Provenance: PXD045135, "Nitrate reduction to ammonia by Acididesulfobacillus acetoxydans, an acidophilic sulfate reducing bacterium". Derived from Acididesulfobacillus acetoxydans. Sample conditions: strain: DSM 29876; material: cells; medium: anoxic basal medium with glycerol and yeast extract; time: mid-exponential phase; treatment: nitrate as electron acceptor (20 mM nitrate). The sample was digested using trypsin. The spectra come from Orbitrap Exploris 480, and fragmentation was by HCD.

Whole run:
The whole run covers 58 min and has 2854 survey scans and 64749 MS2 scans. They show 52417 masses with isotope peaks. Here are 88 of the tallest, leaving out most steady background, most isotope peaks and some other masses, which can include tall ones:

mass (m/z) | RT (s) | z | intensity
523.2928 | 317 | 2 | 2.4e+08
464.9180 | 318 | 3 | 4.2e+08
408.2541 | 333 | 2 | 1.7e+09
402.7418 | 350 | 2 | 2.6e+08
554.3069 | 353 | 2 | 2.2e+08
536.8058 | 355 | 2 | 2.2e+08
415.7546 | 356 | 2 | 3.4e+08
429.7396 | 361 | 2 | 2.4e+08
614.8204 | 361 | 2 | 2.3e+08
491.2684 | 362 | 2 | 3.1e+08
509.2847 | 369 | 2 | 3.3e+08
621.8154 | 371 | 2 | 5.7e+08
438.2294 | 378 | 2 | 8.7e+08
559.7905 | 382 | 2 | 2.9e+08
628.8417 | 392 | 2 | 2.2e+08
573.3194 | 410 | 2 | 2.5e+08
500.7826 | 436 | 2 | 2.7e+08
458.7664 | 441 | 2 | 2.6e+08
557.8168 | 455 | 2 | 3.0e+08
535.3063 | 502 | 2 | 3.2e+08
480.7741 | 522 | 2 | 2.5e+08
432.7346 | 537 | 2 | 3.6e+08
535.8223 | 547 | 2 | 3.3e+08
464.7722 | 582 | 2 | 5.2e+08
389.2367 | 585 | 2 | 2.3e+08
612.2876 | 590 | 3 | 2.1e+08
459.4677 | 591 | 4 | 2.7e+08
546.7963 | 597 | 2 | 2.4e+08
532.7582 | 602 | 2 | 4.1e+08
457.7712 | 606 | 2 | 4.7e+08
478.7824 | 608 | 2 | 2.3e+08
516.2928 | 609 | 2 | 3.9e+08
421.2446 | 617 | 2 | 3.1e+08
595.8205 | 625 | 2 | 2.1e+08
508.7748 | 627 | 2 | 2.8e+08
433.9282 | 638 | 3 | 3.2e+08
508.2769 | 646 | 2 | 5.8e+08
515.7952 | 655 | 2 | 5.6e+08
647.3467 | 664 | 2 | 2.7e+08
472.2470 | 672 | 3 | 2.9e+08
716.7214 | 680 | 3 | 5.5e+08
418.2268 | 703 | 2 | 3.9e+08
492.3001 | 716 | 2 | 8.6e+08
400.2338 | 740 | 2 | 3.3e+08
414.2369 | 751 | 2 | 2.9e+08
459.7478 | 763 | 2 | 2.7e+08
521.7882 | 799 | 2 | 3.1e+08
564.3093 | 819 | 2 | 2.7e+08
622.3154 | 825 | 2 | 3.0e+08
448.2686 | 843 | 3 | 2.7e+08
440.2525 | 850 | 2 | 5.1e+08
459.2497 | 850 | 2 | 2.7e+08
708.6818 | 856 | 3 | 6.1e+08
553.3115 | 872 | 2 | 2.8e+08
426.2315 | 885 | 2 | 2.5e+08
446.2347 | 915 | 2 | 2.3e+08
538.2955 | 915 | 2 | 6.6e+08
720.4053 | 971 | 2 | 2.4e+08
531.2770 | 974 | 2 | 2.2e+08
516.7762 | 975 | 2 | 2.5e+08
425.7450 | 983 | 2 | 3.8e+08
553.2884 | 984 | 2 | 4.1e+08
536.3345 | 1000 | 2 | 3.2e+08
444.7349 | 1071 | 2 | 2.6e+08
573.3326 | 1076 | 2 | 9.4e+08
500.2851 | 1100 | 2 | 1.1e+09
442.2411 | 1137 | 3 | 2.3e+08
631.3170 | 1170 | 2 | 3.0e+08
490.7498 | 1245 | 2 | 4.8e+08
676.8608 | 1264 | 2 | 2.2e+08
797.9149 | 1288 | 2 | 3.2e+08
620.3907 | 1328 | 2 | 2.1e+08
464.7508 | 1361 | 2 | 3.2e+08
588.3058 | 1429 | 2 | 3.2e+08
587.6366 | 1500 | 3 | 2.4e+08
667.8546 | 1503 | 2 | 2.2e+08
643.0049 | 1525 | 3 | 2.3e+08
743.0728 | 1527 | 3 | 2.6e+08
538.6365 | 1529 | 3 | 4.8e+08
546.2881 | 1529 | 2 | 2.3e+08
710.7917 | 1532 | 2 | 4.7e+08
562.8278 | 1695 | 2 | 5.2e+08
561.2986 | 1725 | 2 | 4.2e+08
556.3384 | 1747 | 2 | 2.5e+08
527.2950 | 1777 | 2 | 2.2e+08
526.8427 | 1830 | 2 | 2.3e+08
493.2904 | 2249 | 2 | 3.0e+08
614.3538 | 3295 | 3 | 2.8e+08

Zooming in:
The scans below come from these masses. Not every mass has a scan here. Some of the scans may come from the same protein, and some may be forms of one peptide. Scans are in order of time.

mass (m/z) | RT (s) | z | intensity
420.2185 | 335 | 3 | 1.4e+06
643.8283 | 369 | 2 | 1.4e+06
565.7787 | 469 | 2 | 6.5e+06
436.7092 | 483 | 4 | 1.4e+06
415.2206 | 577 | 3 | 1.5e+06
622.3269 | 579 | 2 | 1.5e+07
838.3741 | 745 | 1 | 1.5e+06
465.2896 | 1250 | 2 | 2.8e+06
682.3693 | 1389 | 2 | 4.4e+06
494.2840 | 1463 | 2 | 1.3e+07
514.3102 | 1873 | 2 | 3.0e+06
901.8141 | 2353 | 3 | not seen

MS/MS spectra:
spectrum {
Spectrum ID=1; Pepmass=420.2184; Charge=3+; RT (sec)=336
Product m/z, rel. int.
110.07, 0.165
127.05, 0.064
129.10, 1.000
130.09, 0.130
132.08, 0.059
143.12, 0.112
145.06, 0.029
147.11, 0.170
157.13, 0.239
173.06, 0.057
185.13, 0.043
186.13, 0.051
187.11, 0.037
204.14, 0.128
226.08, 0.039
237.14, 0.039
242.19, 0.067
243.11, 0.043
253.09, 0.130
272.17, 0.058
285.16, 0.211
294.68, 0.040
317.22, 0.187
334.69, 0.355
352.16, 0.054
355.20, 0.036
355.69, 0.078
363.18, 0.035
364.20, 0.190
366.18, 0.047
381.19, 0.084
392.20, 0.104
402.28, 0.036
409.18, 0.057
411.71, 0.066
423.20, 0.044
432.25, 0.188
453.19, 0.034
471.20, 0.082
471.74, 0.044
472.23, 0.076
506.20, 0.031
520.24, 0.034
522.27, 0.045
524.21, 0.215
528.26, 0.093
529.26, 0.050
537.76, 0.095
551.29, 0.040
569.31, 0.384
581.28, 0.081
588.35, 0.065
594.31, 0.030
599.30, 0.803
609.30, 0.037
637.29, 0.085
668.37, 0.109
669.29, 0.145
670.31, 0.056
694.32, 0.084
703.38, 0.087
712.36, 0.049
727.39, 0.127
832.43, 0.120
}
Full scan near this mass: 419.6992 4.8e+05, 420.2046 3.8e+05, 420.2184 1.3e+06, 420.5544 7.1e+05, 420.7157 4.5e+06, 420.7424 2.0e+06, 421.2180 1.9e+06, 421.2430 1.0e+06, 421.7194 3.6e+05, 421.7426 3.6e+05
Peak annotations: 147.11 y1 +K, 402.28 y3 +VR, 588.35 y5 +GE, 294.68 y5^2, 703.38 y6 +D, 832.43 y7 +E, 537.76 y9^2 +NQ, 594.31 y10^2 +L, 185.13 b2 +AL, 129.10 y1-H2O, 130.09 y1-NH3, 471.74 y8-H2O^2, 472.23 y8-NH3^2, 529.26 y9-NH3^2, 157.13 a2
Top candidate: ALNQEDGEVRK
Conf.: secure, 99%

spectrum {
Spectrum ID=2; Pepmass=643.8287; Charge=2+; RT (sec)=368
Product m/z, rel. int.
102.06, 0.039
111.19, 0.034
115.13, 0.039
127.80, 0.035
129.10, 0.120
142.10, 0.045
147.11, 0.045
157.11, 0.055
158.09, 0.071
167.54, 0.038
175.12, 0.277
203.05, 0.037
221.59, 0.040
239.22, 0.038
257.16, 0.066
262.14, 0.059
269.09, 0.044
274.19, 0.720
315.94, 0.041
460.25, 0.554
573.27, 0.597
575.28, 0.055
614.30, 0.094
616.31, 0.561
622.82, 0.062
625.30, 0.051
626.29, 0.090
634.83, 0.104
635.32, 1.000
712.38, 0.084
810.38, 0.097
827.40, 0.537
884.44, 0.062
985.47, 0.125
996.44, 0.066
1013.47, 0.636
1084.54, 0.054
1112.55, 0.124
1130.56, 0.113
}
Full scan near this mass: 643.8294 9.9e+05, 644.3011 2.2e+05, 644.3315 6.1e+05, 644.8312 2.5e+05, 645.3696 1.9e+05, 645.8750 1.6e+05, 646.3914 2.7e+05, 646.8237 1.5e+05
Peak annotations: 175.12 y1 +R, 274.19 y2 +V, 460.25 y4 +GE, 575.28 y5 +D, 1130.56 y10, 712.38 b6, 827.40 b7 +D, 1013.47 b9 +GE, 1112.55 b10 +V, 157.11 y1-H2O, 158.09 y1-NH3, 257.16 y2-NH3, 810.38 b7-NH3, 996.44 b9-NH3, 985.47 a9, 1084.54 a10, 634.83 prec-H2O^2, 635.32 prec-NH3^2, 102.06 imm. E
Top candidate: RALNQEDGEVR
Conf.: secure, 99%

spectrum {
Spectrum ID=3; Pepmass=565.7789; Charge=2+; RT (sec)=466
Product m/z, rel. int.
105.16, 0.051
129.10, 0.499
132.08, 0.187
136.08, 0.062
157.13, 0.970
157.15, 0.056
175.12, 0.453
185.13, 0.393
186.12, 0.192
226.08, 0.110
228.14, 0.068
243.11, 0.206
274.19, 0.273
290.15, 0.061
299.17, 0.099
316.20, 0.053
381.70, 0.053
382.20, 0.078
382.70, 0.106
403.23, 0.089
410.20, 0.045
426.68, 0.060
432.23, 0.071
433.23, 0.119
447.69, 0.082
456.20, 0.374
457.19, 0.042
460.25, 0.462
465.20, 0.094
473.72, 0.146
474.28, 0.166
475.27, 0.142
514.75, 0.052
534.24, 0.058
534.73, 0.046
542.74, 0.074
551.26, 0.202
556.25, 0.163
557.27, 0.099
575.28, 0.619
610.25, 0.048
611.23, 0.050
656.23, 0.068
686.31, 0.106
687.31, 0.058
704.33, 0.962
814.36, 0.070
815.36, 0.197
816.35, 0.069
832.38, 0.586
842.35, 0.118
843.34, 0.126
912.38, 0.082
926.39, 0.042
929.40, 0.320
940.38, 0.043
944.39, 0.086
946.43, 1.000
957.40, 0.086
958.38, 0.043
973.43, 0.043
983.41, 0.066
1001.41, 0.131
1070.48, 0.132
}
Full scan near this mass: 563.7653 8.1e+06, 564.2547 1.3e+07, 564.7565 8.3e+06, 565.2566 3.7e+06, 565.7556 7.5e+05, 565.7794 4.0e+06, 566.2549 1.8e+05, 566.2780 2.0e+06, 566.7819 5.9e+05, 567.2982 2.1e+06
Relative to scan 1, the neutral mass is about 128.09 Da lighter. Shared peaks include scan 1's b2. Shifted by that mass, divided by the ion's charge: scan 1's y3 to 274.19 (y2 here), y5 to 460.25 (y4 here), y6 to 575.28 (y5 here), y7 to 704.33 (y6 here), y9^2 to 473.72 (y8^2 here).
Peak annotations: 175.12 y1 +R, 274.19 y2 +V, 403.23 y3 +E, 460.25 y4 +G, 575.28 y5 +D, 704.33 y6 +E, 832.38 y7 +Q, 946.43 y8 +N, 473.72 y8^2, 185.13 b2 +AL, 299.17 b3 +N, 686.31 y6-H2O, 815.36 y7-NH3, 929.40 y8-NH3, 465.20 y8-NH3^2, 157.13 a2, 557.27 prec-NH3^2, 228.14 LN internal, 243.11 NQ internal
Top candidate: ALNQEDGEVR
Conf.: secure, 99%

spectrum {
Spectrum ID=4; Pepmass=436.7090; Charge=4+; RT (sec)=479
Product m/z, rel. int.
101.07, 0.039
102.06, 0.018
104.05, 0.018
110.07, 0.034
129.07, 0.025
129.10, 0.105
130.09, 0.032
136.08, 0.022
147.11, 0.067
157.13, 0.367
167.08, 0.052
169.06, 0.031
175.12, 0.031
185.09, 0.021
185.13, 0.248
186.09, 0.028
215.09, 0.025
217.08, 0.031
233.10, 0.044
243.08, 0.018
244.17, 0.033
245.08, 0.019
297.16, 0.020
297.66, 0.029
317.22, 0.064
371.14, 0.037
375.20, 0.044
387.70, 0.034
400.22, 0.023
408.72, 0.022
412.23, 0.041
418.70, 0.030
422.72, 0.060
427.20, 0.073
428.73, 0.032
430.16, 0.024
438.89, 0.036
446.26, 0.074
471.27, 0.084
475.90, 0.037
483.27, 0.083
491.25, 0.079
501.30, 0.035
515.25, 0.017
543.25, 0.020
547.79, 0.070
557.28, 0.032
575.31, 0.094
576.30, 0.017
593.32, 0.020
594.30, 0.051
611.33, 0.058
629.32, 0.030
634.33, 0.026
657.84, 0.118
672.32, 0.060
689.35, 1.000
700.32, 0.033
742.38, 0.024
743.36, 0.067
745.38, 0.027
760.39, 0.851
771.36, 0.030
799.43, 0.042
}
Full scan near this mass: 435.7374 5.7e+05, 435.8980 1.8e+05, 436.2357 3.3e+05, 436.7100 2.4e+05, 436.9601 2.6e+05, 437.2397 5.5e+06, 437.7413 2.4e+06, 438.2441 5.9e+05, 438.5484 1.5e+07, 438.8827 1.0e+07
Peak annotations: 175.12 y1 +R, 375.20 y3 +AE, 422.72 y7^2, 491.25 y8^2 +H, 547.79 y9^2 +I, 629.32 y10^2 +Y, 657.84 y11^2 +G, 438.89 y11^3, 186.09 b2 +GQ, 430.16 b4 +DE, 611.33 y5-NH3, 771.36 y13-NH3^2, 169.06 b2-NH3, 101.07 imm. Q, 102.06 imm. E, 110.07 imm. H, 136.08 imm. Y
Top candidate: GQDEGYIHSERPAER
Conf.: probable, 90%
Probable second peptide in the scan: LANEEGLK/2 at m/z 437.24, with 147.11 y1, 185.13 b2, 317.22 y3, 446.26 y4, 575.31 y5, 689.35 y6, 760.39 y7

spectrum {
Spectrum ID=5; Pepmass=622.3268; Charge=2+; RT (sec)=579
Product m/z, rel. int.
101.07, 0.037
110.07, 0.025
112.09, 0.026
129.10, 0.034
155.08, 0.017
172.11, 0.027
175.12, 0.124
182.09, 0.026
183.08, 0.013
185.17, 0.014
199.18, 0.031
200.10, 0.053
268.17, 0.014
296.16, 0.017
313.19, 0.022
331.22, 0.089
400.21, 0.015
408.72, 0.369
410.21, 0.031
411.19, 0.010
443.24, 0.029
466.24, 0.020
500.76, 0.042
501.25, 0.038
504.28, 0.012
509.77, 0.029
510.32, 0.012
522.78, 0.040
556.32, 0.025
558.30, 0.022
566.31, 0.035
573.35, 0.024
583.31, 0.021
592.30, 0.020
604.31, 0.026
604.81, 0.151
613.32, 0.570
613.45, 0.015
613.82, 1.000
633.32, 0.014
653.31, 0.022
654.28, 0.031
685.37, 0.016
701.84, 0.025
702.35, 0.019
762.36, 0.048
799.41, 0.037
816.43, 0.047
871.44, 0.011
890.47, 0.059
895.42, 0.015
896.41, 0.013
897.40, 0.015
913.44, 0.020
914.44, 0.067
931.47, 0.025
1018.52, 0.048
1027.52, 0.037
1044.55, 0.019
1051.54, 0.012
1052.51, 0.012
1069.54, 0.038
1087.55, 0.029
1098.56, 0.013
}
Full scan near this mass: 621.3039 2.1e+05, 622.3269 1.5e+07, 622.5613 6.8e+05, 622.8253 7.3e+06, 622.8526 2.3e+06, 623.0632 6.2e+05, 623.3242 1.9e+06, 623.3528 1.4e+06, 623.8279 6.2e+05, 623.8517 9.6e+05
Peak annotations: 175.12 y1 +R, 331.22 y2 +R, 573.35 y4 +IE, 816.43 y6 +NE, 408.72 y6^2, 931.47 y7 +D, 466.24 y7^2, 1044.55 y8 +I, 522.78 y8^2, 558.30 y9^2 +A, 200.10 b2 +QA, 313.19 b3 +I, 913.44 b8, 1069.54 b9 +R, 443.24 y3-NH3, 556.32 y4-NH3, 685.37 y5-NH3, 799.41 y6-NH3, 400.21 y6-NH3^2, 914.44 y7-NH3, 1027.52 y8-NH3, 1098.56 y9-NH3, 182.09 b2-H2O, 183.08 b2-NH3, 296.16 b3-NH3, 410.21 b4-H2O, 411.19 b4-NH3, 654.28 b6-NH3, 895.42 b8-H2O, 896.41 b8-NH3, 1051.54 b9-H2O, 1052.51 b9-NH3, 101.07 a1, 172.11 a2, 613.32 prec-H2O^2, 613.82 prec-NH3^2, 112.09 imm. R-NH3
Top candidate: QAIDNEIERR
Conf.: secure, 99%

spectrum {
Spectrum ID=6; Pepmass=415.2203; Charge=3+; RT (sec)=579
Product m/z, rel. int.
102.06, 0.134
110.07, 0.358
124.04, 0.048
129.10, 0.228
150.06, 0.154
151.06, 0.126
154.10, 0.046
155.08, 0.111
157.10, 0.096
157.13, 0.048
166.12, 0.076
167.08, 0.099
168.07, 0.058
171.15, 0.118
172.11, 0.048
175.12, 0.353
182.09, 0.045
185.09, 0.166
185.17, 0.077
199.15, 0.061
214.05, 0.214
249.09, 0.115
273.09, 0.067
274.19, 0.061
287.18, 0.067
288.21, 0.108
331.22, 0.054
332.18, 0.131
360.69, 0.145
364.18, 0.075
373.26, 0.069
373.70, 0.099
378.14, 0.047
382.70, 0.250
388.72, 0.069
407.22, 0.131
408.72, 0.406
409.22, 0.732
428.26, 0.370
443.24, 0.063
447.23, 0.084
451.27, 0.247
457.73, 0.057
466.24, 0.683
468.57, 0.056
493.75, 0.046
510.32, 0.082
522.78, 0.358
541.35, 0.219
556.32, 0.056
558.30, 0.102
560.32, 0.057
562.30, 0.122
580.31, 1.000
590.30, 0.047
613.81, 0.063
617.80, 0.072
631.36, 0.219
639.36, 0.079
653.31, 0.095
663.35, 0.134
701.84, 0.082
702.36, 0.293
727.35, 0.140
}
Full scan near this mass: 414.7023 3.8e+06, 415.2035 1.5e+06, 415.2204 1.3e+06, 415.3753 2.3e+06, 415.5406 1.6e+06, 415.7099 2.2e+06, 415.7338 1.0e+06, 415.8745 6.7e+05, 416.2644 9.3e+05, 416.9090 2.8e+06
Same neutral mass as scan 5, at another charge and at about the same time. Recurring here: that scan's y1, y2, y6^2, y7^2, y8^2 and y9^2.
Peak annotations: 175.12 y1 +R, 331.22 y2 +R, 166.12 y2^2, 287.18 y4^2 +IE, 408.72 y6^2 +NE, 466.24 y7^2 +D, 522.78 y8^2 +I, 558.30 y9^2 +A, 443.24 y3-NH3, 556.32 y4-NH3, 457.73 y7-NH3^2, 182.09 b2-H2O, 172.11 a2, 409.22 prec-H2O^3, 102.06 imm. E
Top candidate: QAIDNEIERR
Conf.: secure, 99%

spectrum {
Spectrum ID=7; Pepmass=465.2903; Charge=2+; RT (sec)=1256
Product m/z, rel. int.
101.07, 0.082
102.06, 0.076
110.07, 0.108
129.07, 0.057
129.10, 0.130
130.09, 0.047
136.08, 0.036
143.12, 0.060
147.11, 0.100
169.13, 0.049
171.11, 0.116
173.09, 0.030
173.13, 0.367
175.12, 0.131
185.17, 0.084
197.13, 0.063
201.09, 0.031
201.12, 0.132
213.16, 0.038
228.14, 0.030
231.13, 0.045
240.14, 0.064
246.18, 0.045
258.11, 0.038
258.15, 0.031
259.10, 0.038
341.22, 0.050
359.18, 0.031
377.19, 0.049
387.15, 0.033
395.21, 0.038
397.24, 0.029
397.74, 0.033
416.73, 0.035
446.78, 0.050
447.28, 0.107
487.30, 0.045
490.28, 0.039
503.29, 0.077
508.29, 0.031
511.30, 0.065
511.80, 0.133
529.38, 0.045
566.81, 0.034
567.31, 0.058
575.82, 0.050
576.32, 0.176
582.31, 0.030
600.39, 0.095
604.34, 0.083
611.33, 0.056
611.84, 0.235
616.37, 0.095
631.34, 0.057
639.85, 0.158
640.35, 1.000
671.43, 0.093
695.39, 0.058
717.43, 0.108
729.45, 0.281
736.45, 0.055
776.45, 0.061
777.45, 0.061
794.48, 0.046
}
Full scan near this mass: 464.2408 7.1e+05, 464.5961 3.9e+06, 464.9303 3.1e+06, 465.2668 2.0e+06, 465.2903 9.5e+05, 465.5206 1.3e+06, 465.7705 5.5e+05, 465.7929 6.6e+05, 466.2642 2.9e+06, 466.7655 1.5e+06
Peak annotations: 147.11 y1 +K, 503.29 y4 +NLE, 616.37 y5 +L, 729.45 y6 +I, 201.12 b2 +TV, 129.10 y1-H2O, 130.09 y1-NH3, 258.15 y2-H2O, 173.13 a2, 102.06 imm. E
Top candidate: TVILNLEK
Conf.: secure, 98%

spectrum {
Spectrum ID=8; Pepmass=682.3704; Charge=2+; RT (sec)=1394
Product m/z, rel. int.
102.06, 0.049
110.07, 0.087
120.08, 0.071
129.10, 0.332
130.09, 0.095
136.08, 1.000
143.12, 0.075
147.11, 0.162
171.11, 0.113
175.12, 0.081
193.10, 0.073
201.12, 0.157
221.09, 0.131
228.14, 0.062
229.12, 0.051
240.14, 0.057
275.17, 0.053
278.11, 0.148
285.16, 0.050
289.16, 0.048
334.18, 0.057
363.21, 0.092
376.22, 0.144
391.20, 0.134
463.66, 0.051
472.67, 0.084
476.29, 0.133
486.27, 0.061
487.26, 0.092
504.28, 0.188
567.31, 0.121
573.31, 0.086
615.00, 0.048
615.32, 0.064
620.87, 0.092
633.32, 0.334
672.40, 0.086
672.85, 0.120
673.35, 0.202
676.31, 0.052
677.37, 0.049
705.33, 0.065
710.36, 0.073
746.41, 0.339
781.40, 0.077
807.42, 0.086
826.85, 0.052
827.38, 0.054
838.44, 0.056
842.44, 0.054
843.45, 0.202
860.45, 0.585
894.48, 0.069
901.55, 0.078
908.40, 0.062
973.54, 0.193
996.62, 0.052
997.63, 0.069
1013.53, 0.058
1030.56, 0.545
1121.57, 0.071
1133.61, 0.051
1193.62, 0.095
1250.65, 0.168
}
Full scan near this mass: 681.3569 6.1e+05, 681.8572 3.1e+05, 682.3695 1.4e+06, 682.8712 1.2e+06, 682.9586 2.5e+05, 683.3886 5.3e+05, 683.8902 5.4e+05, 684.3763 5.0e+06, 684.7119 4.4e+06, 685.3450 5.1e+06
Peak annotations: 147.11 y1 +K, 275.17 y2 +Q, 376.22 y3 +T, 633.32 y5 +EQ, 746.41 y6 +L, 973.54 y8 +LN, 1030.56 y9 +G, 1193.62 y10 +Y, 1250.65 y11 +G, 171.11 b2 +LG, 334.18 b3 +Y, 391.20 b4 +G, 504.28 b5 +L, 860.45 b8 +NLE, 129.10 y1-H2O, 130.09 y1-NH3, 487.26 y4-NH3, 615.32 y5-H2O, 1013.53 y9-NH3, 486.27 b5-H2O, 842.44 b8-H2O, 143.12 a2, 363.21 a4, 476.29 a5, 673.35 prec-H2O^2, 193.10 GY-CO internal, 221.09 GY internal, 228.14 LN internal, 278.11 GYG internal, 285.16 GLN internal, 102.06 imm. E, 136.08 imm. Y
Top candidate: LGYGLNLEQTQK
Conf.: secure, 99%

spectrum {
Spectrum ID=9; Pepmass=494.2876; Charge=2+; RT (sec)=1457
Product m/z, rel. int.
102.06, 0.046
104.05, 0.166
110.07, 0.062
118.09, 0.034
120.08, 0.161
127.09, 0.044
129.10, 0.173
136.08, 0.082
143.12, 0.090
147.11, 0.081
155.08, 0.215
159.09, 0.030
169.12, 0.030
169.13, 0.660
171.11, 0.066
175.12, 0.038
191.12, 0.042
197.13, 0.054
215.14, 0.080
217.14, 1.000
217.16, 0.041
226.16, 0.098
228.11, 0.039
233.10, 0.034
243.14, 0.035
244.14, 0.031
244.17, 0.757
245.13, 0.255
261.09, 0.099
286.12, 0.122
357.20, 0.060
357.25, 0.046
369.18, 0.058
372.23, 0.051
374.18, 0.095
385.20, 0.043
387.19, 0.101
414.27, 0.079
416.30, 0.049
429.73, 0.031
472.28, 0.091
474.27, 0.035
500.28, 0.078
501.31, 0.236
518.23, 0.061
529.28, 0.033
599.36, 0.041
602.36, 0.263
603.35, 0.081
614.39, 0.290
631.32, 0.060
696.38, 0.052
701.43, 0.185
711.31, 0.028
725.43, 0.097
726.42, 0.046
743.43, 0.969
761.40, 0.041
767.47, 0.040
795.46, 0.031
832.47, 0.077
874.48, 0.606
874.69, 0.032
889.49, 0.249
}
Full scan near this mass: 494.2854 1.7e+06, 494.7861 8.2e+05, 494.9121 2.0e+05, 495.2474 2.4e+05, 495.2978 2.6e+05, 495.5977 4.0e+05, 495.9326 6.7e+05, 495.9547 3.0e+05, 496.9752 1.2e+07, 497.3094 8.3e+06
Peak annotations: 147.11 y1 +K, 244.17 y2 +P, 357.25 y3 +L, 414.27 y4 +G, 501.31 y5 +S, 614.39 y6 +L, 743.43 y7 +E, 874.48 y8 +M, 245.13 b2 +IM, 374.18 b3 +E, 631.32 b6 +LSG, 129.10 y1-H2O, 226.16 y2-H2O, 725.43 y7-H2O, 217.14 a2, 143.12 GL-CO internal, 171.11 GL internal, 215.14 EL-CO internal, 233.10 ME-CO internal, 243.14 EL internal, 261.09 ME internal, 387.19 ELSG internal, 102.06 imm. E, 104.05 imm. M
Top candidate: IMELSGLPK
Conf.: probable, 90%

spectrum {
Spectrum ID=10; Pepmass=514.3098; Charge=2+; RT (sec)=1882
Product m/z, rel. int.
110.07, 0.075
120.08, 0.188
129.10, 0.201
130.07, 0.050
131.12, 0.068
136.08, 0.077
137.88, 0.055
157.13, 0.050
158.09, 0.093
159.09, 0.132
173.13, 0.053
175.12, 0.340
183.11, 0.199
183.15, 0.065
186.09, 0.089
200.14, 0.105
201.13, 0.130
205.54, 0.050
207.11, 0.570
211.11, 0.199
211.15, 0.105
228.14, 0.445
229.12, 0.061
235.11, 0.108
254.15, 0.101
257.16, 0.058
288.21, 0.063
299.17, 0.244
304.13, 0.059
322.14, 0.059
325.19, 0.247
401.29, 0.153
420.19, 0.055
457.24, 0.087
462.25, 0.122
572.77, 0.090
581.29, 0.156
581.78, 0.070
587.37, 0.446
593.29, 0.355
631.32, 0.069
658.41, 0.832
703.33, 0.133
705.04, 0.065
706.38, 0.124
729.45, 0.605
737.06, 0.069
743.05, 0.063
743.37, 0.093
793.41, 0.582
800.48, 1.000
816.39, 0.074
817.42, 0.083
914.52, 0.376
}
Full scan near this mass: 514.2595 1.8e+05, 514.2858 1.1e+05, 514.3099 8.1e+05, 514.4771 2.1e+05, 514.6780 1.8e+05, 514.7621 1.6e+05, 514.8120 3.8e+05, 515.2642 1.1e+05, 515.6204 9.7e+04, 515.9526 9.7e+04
Peak annotations: 175.12 y1 +R, 288.21 y2 +I, 401.29 y3 +L, 587.37 y4 +W, 658.41 y5 +A, 729.45 y6 +A, 800.48 y7 +A, 914.52 y8 +N, 228.14 b2 +LN, 299.17 b3 +A, 158.09 y1-NH3, 211.11 b2-NH3, 200.14 a2, 186.09 NA internal, 159.09 imm. W
Top candidate: LNAAAWLIR
Conf.: secure, 99%
Probable second peptide in the scan: SFSLMMGVR/2 at m/z 514.26, with 235.11 b2, 322.14 b3, 462.25 y4, 593.29 y5, 706.38 y6, 793.41 y7

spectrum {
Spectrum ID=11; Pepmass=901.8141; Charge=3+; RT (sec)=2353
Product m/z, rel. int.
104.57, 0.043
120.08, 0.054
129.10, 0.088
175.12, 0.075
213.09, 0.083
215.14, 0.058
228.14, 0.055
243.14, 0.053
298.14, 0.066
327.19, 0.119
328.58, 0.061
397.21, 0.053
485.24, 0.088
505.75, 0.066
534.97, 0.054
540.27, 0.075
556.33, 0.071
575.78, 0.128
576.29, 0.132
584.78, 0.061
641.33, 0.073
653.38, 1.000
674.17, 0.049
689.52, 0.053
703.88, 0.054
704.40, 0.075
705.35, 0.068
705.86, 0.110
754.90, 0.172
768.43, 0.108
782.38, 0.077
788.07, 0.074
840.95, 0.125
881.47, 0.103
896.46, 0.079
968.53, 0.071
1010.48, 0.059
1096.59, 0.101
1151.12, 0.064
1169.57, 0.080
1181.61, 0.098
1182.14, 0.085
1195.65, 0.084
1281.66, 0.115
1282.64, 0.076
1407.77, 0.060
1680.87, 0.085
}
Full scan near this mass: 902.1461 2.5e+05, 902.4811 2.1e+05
Peak annotations: 175.12 y1 +R, 556.33 y6, 653.38 y7 +P, 327.19 y7^2, 881.47 y9 +LD, 968.53 y10 +S, 1096.59 y11 +Q, 1195.65 y12 +V, 768.43 y15^2 +LQV, 485.24 b5, 782.38 b8 +PAE, 1010.48 b10 +VE, 505.75 b10^2, 584.78 b12^2 +SA, 1281.66 b13 +L, 641.33 b13^2, 705.35 b14^2 +Q, 754.90 b15^2 +V, 540.27 b11-H2O^2, 575.78 b12-H2O^2, 213.09 DP internal, 228.14 QV internal, 298.14 PAE internal, 397.21 PAEV internal, 576.29 b12-H2O^2 M+1
Top candidate: ERGAAPAEVESALQVVQSLDPPGVGAR
Conf.: secure, 99%

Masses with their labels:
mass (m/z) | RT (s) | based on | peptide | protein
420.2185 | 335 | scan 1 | ALNQEDGEVRK | DNA-directed RNA polymerase (A0A8S0XUS4)
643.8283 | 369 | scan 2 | RALNQEDGEVR | DNA-directed RNA polymerase (A0A8S0XUS4)
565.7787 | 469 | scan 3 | ALNQEDGEVR | DNA-directed RNA polymerase (A0A8S0XUS4)
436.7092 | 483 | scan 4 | GQDEGYIHSERPAER | DNA-directed RNA polymerase (A0A8S0XUS4)
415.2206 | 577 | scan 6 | QAIDNEIERR | Anti-sigma F factor antagonist (A0A8S0WPQ1)
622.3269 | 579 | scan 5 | QAIDNEIERR | Anti-sigma F factor antagonist (A0A8S0WPQ1)
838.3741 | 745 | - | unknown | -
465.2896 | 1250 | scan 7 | TVILNLEK | Anti-sigma F factor antagonist (A0A8S0WPQ1)
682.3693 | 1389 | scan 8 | LGYGLNLEQTQK | DNA-directed RNA polymerase (A0A8S0XUS4)
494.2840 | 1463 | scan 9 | IMELSGLPK | Anti-sigma F factor antagonist (A0A8S0WPQ1)
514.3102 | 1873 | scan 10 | LNAAAWLIR | DNA-directed RNA polymerase (A0A8S0XUS4)
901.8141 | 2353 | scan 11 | ERGAAPAEVESALQVVQSLDPPGVGAR | DNA-directed RNA polymerase (A0A8S0XUS4)

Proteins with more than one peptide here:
- Scans 1, 2, 3, 4, 8, 10 and 11: 7 peptides of DNA-directed RNA polymerase (DEACI_0314, A0A8S0XUS4). These scans cover residues 3-14, 81-95, 154-180, 289-300 and 306-314 of its 457 residues.
- Scans 5, 6, 7 and 9: 3 peptides of Anti-sigma F factor antagonist (DEACI_2548, A0A8S0WPQ1). These scans cover residues 46-55, 59-66 and 104-112 of its 131 residues.